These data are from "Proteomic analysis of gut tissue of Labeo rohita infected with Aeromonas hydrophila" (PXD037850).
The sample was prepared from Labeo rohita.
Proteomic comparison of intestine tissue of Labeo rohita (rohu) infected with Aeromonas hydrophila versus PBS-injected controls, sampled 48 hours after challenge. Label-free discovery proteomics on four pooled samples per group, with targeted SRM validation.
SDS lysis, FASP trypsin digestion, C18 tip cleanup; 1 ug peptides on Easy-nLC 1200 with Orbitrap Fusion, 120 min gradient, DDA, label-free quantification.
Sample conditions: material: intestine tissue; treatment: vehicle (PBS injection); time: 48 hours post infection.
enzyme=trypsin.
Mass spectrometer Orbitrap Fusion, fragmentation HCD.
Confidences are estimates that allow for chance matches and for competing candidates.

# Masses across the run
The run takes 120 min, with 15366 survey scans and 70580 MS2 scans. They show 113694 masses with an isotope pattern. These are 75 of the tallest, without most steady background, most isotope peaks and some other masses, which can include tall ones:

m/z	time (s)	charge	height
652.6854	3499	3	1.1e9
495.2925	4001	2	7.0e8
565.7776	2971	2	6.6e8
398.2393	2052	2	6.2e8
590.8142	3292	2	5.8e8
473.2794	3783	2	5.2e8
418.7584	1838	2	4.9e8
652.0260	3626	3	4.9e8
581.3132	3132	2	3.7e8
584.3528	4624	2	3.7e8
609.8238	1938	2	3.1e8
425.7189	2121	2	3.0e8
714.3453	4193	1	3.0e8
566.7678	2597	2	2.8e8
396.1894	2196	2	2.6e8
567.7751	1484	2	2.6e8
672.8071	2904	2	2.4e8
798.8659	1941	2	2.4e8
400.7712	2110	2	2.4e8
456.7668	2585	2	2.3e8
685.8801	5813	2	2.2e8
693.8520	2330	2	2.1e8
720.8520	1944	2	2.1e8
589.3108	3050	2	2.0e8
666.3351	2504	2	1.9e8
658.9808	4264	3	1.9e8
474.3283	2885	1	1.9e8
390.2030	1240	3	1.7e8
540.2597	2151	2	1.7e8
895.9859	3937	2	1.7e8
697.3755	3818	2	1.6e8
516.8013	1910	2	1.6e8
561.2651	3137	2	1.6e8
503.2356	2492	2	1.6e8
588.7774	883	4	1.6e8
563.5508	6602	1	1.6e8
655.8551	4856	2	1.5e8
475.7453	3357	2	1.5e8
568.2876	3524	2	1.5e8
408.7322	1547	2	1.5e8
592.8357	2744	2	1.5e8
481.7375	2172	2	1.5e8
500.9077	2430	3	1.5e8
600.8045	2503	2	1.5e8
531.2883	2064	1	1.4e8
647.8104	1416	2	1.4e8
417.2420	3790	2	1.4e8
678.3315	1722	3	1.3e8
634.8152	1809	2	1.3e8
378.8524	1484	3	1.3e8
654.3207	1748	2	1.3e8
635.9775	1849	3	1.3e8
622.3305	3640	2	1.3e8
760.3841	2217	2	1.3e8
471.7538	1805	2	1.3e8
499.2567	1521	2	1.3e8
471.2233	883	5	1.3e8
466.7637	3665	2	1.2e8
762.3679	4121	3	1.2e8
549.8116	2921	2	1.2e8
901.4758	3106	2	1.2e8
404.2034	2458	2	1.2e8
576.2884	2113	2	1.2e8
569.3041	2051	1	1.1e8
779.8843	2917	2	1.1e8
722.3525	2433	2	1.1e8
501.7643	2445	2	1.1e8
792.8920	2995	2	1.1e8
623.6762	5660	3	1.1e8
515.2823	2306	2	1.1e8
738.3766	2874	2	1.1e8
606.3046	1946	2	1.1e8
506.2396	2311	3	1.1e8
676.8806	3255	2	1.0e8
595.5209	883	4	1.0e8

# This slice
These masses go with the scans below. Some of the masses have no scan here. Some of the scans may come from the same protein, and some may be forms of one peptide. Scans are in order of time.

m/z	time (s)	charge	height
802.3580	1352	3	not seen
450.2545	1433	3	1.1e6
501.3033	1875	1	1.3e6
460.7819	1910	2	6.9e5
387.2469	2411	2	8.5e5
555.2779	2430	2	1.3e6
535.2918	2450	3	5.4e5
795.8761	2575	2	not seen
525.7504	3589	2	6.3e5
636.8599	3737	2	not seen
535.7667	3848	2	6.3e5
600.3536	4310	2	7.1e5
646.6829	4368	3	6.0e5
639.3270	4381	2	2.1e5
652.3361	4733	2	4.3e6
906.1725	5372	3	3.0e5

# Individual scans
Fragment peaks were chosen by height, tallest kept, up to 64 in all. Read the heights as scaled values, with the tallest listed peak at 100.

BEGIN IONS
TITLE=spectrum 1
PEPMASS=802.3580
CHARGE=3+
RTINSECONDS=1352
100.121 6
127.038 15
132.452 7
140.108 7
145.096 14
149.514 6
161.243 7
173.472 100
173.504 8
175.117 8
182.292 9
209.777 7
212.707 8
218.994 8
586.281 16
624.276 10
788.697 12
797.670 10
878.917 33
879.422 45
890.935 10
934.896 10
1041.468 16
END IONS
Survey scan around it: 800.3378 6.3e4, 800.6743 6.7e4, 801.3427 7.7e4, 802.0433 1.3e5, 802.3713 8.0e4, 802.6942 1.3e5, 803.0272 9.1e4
Call: no peptide assigned

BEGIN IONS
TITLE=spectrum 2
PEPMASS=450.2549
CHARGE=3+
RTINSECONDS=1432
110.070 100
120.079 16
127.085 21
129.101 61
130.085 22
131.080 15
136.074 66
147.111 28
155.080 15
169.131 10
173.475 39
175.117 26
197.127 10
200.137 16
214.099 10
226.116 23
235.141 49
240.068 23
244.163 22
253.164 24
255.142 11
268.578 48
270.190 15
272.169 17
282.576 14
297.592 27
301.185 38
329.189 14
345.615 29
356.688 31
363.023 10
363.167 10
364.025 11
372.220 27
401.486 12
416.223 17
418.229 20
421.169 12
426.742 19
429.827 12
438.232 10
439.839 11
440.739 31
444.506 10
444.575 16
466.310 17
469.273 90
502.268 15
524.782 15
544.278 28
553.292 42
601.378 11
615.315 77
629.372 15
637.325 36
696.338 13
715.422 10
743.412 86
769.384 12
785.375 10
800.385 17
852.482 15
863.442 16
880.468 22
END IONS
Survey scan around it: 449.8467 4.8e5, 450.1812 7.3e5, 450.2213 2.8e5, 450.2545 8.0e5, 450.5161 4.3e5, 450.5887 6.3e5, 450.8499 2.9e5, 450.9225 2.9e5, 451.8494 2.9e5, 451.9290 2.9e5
Call: LRPVYNHPAGPK
Conf.: confident, 99%
Ion assignments: 110.070 imm(H); 469.273 y5+; 743.412 b6+; 136.074 imm(Y); 129.101 y1-H2O+; 235.141 y5++; 553.292 b10++; 301.185 y3+; 440.739 b7++; 147.111 y1+; 372.220 y4+; 175.117 b3-H2O++; 253.164 b2-NH3+; 226.116 int(PAG); 880.468 b7+; 130.085 y1-NH3+; 244.163 y2+; 127.085 b2-NH3++; 466.310 b4+; 863.442 b7-NH3+; 444.575 p-NH3+++; 155.080 int(GP); 629.372 b5+; 270.190 b2+; 524.782 b9++; 601.378 a5+; 715.422 a6+; 169.131 int(PV-CO); 197.127 int(PV)

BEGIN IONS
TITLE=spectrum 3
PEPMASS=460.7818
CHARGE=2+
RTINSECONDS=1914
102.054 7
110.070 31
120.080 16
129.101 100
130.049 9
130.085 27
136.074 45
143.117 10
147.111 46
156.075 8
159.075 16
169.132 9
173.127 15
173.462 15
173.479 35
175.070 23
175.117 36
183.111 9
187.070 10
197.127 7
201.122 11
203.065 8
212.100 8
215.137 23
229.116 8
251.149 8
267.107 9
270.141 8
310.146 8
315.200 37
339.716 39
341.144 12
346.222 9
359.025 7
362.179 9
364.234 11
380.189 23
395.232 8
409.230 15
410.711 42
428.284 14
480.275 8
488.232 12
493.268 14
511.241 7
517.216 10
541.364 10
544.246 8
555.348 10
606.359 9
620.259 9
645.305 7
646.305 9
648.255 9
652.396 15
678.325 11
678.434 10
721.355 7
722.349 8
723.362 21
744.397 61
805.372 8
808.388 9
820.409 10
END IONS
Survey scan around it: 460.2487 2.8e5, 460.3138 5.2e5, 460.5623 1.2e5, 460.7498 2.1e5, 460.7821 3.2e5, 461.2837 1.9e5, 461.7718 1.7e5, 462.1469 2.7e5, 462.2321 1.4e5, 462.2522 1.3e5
Call: IEHILPAK
Conf.: confident, 99%
Ion assignments: 129.101 y1-H2O+; 147.111 y1+; 339.716 y6++; 315.200 y3+; 110.070 imm(H); 130.085 y1-NH3+; 215.137 a2+; 380.189 b3+; 428.284 y4+; 493.268 b4+; 201.122 y2-NH3+; 364.234 int(HIL); 678.434 y6+; 541.364 y5+; 362.179 b3-H2O+; 606.359 b5+; 395.232 y7-H2O++; 102.054 imm(E)

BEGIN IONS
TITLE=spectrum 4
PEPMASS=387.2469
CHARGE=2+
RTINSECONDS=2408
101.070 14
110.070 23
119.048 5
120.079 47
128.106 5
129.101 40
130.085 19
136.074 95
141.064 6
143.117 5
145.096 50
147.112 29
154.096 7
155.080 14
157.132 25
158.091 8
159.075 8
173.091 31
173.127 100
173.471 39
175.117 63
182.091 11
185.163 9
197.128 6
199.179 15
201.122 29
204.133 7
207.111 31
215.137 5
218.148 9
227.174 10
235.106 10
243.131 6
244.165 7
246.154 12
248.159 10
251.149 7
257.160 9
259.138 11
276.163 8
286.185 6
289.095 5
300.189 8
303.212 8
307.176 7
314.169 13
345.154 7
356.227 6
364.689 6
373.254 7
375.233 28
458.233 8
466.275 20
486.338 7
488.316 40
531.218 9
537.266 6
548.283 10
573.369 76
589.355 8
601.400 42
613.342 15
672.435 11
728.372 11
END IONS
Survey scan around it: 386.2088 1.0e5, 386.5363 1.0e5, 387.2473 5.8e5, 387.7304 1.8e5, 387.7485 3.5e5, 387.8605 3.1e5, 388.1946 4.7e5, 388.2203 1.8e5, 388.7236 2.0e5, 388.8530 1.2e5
Call: TALLVTR
Conf.: confident, 98%
Ion assignments: 175.117 y1+; 145.096 a2+; 601.400 y5+; 488.316 y4+; 173.091 b2+; 375.233 y3+; 155.080 b2-H2O+; 259.138 y2-NH3+; 672.435 y6+; 276.163 y2+; 158.091 y1-NH3+

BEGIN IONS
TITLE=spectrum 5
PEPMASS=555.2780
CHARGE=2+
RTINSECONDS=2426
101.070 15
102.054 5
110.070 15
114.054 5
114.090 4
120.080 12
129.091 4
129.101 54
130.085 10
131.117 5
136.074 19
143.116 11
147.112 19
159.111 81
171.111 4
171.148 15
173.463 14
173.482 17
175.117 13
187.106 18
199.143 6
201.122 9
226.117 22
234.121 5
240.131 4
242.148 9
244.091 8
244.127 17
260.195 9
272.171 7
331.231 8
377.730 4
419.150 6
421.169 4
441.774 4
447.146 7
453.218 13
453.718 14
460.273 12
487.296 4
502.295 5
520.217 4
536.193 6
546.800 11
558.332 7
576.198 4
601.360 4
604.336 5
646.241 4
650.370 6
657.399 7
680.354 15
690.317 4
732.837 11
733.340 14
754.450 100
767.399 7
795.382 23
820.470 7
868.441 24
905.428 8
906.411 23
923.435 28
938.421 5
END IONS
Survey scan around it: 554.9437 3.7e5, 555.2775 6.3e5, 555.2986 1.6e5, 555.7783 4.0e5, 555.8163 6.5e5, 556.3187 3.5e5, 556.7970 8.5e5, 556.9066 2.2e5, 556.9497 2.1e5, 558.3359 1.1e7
Call: SVQDGYEAIK
Conf.: confident, 99%
Ion assignments: 159.111 a2+; 129.101 y1-H2O+; 923.435 y8+; 795.382 y7+; 906.411 y8-NH3+; 147.112 y1+; 136.074 imm(Y); 187.106 b2+; 680.354 y6+; 101.070 imm(Q); 453.718 y8-H2O++ M+1; 453.218 y8-H2O++; 460.273 y4+; 130.085 y1-NH3+; 260.195 y2+; 331.231 y3+; 905.428 y8-H2O+; 102.054 imm(E); 421.169 int(GYEA)

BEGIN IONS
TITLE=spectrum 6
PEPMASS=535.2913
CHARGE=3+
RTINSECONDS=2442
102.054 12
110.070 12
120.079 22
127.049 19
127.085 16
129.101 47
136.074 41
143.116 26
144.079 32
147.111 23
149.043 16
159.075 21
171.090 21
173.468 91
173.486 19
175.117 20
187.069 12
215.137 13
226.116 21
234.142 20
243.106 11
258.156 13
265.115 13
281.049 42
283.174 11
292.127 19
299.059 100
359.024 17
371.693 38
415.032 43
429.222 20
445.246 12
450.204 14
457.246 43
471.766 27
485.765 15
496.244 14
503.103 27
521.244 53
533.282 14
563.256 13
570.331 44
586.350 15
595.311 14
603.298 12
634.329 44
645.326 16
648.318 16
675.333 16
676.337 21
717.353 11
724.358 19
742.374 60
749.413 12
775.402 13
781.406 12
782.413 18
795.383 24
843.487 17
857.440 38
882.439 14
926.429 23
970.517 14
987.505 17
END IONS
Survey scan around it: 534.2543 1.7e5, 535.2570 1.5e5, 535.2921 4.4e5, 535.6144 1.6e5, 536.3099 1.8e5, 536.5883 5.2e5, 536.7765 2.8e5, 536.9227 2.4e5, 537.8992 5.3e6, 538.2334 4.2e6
Call: KREELSNILAQM(+15.99)R
Conf.: probable, 90%
Ion assignments: 521.244 y4+; 634.329 y5+; 570.331 y5-CH4SO+; 457.246 y4-CH4SO+; 857.440 b7+; 175.117 y1+; 429.222 b7++; 485.765 b8++; 450.204 y3+; 970.517 b8+; 102.054 imm(E)

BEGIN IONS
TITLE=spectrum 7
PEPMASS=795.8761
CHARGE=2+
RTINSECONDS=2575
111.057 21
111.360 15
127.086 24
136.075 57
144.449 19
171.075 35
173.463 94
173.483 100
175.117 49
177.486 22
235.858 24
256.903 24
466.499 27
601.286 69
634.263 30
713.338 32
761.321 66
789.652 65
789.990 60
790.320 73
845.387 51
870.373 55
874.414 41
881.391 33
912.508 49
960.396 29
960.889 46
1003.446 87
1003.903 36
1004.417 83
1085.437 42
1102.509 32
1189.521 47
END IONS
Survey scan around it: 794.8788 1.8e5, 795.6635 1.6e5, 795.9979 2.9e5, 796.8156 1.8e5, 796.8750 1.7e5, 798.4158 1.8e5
Call: VTNSSVEIC(+57.02)PAEER
Conf.: probable, 90%
Ion assignments: 1003.446 y8+; 601.286 y5+; 761.321 y6+; 175.117 y1+; 874.414 y7+; 1102.509 y9+

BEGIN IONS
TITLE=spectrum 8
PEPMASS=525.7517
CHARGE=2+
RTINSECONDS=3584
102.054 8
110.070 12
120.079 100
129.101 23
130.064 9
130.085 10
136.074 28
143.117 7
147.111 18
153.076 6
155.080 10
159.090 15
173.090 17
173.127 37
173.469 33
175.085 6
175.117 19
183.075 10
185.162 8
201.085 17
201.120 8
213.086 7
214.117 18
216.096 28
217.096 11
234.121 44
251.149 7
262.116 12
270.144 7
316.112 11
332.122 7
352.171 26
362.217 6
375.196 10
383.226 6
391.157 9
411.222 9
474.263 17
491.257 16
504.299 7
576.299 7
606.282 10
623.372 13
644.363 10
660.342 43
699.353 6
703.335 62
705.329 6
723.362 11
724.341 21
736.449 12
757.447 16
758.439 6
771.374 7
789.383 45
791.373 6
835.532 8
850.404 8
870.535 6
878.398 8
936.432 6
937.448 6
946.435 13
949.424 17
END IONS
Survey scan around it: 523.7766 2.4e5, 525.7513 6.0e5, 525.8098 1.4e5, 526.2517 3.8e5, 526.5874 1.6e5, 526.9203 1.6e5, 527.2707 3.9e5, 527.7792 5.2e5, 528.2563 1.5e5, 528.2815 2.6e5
Call: NFEWVAER
Conf.: likely, 75%
Competing matches: EAFPDWSAK (unlikely, 5%)
Ion assignments for the leading candidate: 120.079 imm(F); 789.383 y6+; 234.121 a2+; 660.342 y5+; 175.117 y1+; 474.263 y4+; 159.090 imm(W); 262.116 b2+; 375.196 y3+; 391.157 b3+; 102.054 imm(E); 771.374 y6-H2O+

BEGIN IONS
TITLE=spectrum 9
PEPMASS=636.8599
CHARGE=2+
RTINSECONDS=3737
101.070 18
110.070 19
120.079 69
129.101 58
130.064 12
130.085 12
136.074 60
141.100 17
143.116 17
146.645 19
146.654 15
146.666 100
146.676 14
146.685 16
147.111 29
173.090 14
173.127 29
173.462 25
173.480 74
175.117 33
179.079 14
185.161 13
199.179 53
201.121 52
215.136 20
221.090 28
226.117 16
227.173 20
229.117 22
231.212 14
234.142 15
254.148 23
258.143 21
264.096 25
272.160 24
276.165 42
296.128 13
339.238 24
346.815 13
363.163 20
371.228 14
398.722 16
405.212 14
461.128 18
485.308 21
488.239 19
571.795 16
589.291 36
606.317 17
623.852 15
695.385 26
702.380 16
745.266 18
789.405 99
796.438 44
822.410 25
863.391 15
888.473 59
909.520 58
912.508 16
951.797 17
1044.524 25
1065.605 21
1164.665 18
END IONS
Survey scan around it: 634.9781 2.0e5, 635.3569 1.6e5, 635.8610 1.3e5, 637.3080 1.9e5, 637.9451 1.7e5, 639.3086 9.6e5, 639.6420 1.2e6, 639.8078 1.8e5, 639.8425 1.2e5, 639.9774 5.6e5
Call: IGTLVSITPDTR
Conf.: confident, 99%
Ion assignments: 789.405 y7+; 888.473 y8+; 276.165 y2+; 589.291 y5+; 175.117 y1+; 272.160 b3+; 254.148 b3-H2O+; 488.239 y4+; 143.116 a2+; 702.380 y6+; 571.795 y11-NH3++; 371.228 int(GTLV)

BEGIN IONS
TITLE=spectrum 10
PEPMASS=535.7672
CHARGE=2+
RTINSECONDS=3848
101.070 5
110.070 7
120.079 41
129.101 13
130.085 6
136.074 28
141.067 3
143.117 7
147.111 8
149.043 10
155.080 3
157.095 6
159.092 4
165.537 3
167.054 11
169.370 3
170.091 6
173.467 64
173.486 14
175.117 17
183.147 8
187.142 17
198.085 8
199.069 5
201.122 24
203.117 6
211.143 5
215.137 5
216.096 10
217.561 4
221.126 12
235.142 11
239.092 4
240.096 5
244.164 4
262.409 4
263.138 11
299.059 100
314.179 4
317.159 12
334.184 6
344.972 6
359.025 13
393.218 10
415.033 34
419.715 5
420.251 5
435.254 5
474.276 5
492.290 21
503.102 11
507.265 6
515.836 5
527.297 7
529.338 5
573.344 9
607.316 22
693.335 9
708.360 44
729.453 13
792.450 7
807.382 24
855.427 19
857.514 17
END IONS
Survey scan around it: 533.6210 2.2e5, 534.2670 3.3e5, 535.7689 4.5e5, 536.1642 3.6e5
Call: GGTFTDVFAR
Conf.: confident, 99%
Ion assignments: 708.360 y6+; 120.079 imm(F); 607.316 y5+; 492.290 y4+; 855.427 y7+; 175.117 y1+; 216.096 b3+; 393.218 y3+; 198.085 b3-H2O+; 474.276 y4-H2O+

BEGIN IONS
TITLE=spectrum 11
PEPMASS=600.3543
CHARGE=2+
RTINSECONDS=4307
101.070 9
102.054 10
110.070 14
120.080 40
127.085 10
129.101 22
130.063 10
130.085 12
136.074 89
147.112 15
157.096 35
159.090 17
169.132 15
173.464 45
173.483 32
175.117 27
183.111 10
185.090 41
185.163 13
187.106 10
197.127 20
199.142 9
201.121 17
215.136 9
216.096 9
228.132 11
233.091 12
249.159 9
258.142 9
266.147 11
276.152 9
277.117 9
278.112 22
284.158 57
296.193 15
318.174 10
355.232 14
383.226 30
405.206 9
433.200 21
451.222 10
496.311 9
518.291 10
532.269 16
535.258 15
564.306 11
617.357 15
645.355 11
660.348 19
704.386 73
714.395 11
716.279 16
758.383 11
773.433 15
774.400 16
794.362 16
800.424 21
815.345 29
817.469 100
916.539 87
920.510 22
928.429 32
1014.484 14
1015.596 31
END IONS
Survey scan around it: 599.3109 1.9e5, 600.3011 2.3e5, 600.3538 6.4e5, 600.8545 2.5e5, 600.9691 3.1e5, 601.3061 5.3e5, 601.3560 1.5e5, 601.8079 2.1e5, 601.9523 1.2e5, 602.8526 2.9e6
Call: SPVVLSVLTER
Conf.: confident, 99%
Ion assignments: 817.469 y7+; 916.539 y8+; 704.386 y6+; 284.158 b3+; 185.090 b2+; 157.096 a2+; 383.226 b4+; 175.117 y1+; 617.357 y5+; 296.193 int(PVV); 355.232 a4+; 266.147 b3-H2O+; 518.291 y4+; 102.054 imm(E); 405.206 y3+; 496.311 b5+

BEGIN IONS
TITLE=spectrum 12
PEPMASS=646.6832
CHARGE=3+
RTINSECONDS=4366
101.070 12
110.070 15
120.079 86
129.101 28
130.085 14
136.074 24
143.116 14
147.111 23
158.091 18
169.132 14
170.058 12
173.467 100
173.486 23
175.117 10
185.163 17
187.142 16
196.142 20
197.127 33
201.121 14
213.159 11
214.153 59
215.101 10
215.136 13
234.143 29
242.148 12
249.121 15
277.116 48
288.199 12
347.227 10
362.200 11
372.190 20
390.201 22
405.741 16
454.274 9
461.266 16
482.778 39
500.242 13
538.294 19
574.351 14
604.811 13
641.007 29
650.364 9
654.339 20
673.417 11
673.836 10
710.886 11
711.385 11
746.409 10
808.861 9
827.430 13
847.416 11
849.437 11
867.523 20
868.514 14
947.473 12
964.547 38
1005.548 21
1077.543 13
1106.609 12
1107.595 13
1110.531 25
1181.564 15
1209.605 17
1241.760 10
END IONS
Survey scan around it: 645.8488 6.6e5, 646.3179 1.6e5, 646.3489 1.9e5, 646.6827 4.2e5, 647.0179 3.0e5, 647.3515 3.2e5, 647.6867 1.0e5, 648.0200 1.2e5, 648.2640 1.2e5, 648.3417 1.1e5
Call: QIFELVDEPGHVLVQSK
Conf.: confident, 99%
Ion assignments: 120.079 imm(F); 214.153 a2+; 277.116 int(FE); 482.778 y9++; 964.547 y9+; 641.007 p-NH3+++; 234.143 y2+; 129.101 y1-H2O+; 1110.531 b10-H2O+; 147.111 y1+; 390.201 int(IFE); 654.339 y12++; 372.190 b3-NH3+; 538.294 y10-H2O++; 185.163 int(LV-CO); 461.266 y4+; 405.741 y7++; 110.070 imm(H); 249.121 int(FE-CO); 130.085 y1-NH3+; 574.351 y5+; 604.811 y11++; 500.242 b4-H2O+; 242.148 b2+; 101.070 a1+; 711.385 y13++ M+1; 673.417 y6+; 362.200 y3+; 213.159 int(LV); 710.886 y13++; 673.836 b12-H2O++; 215.101 int(VD)

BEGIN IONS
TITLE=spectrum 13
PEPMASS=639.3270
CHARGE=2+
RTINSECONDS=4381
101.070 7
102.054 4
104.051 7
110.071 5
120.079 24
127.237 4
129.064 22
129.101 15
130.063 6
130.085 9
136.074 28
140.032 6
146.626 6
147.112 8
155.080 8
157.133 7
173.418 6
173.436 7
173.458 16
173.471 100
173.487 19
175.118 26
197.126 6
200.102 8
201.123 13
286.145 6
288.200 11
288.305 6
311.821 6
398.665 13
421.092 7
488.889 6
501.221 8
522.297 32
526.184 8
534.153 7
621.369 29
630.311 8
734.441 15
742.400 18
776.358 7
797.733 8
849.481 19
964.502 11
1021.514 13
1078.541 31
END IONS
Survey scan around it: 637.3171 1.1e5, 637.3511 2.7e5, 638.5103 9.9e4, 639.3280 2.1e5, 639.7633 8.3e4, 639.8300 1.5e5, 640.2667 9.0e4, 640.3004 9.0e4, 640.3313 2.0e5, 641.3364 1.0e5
Call: AGAGGDDLVSFIR
Conf.: confident, 99%
Ion assignments: 522.297 y4+; 1078.541 y10+; 621.369 y5+; 175.118 y1+; 120.079 imm(F); 129.064 b2+; 849.481 y7+; 734.441 y6+; 1021.514 y9+; 288.200 y2+; 964.502 y8+; 630.311 p-H2O++; 200.102 b3+; 526.184 b7-H2O+; 101.070 a2+

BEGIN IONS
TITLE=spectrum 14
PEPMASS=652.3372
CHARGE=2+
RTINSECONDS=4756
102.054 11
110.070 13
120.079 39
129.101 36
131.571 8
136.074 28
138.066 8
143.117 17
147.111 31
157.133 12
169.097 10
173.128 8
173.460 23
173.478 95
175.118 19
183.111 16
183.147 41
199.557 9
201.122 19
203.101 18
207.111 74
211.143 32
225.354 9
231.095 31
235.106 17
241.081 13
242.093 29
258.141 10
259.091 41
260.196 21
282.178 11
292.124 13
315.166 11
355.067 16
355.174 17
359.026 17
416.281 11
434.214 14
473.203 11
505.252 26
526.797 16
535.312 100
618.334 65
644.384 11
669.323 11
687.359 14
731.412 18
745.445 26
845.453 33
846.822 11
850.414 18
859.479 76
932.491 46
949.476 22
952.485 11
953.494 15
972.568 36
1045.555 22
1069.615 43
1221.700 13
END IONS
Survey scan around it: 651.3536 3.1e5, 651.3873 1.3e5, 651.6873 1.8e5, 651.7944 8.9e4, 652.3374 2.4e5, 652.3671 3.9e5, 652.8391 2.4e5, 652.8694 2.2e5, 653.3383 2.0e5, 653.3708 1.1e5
Call: EELSNILAQMR
Conf.: confident, 99%
Ion assignments: 618.334 y5+; 932.491 y8+; 259.091 b2+; 845.453 y7+; 231.095 a2+; 505.252 y4+; 175.118 y1+; 731.412 y6+; 434.214 y3+; 241.081 b2-H2O+; 315.166 int(LSN); 102.054 a1+
Probable second peptide in the scan: SFPLNTDLGVLK (2+, m/z 652.37): 147.111 y1+; 235.106 b2+; 260.196 y2+; 416.281 y4+; 745.445 y7+; 859.479 y8+; 972.568 y9+; 1069.615 y10+

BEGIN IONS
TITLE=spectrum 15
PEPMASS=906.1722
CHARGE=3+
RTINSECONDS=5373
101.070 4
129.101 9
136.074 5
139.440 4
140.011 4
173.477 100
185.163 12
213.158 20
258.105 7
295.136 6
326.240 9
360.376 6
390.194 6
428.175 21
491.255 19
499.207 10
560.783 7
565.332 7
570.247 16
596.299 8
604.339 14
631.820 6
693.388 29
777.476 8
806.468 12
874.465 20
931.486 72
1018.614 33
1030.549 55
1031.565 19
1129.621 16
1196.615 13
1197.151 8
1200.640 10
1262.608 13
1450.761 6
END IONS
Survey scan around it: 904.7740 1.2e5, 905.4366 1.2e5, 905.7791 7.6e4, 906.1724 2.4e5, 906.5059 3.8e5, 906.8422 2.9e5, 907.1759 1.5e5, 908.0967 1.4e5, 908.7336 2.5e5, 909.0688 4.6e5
Call: VIIPPGSILQPSQDAAVVGGNVLTSQR
Conf.: probable, 90%
Ion assignments: 931.486 y9+; 1030.549 y10+; 1018.614 b10+; 428.175 int(PSQD); 213.158 b2+; 874.465 y8+; 491.255 y4+; 1129.621 y11+; 570.247 int(PSQDAA); 604.339 y5+; 185.163 a2+; 1200.640 y12+; 499.207 int(PSQDA); 326.240 b3+; 777.476 b8+; 565.332 int(PPGSIL); 258.105 int(DAA); 101.070 imm(Q)

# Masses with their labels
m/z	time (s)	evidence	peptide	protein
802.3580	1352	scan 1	unknown	-
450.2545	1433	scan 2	LRPVYNHPAGPK	Mitochondrial pyruvate carrier (A0A498NAY0)
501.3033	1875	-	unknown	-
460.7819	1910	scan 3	IEHILPAK	Mitochondrial pyruvate carrier (A0A498NAY0)
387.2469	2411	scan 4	TALLVTR	5-oxoprolinase (A0ABQ8M6X3)
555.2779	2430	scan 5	SVQDGYEAIK	MRI1
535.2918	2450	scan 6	KREELSNILAQM(+15.99)R	60S ribosomal protein L36 (A0A498P165)
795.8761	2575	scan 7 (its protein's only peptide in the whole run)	VTNSSVEIC(+57.02)PAEER	F-box only 44-like isoform X1 (A0A498LS30) (rests on one peptide)
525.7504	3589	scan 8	NFEWVAER (uncertain)	Multifunctional ADE2 isoform X2 (A0A498MUQ6), if the peptide is right
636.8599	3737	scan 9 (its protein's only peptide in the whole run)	IGTLVSITPDTR	Proteasome assembly chaperone 3 (A0ABQ8MTC7) (rests on one peptide)
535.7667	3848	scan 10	GGTFTDVFAR	5-oxoprolinase (A0ABQ8M6X3)
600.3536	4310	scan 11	SPVVLSVLTER	5-oxoprolinase (A0ABQ8M6X3)
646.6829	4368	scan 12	QIFELVDEPGHVLVQSK	Multifunctional ADE2 isoform X2 (A0A498MUQ6)
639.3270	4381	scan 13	AGAGGDDLVSFIR	MRI1
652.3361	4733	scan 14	EELSNILAQMR	60S ribosomal protein L36 (A0A498P165)
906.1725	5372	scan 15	VIIPPGSILQPSQDAAVVGGNVLTSQR	5-oxoprolinase (A0ABQ8M6X3)

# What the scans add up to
- Scans 2 and 3: 2 peptides of Mitochondrial pyruvate carrier (ROHU_018643, A0A498NAY0). These scans cover residues 17-36 of its 127 residues.
- Scans 4, 10, 11 and 15: 4 peptides of 5-oxoprolinase (H4Q32_016749, A0ABQ8M6X3). These scans cover residues 15-24, 96-102, 1071-1097 and 1200-1210 of its 1291 residues.
- Scans 5 and 13: 2 peptides of Methylthioribose-1-phosphate isomerase (MRI1, A0A498N520). These scans cover residues 32-41 and 65-77 of its 353 residues.
- Scans 6 and 14: 2 peptides of 60S ribosomal protein L36 (ROHU_007020, A0A498P165). These scans cover residues 86-98 of its 105 residues.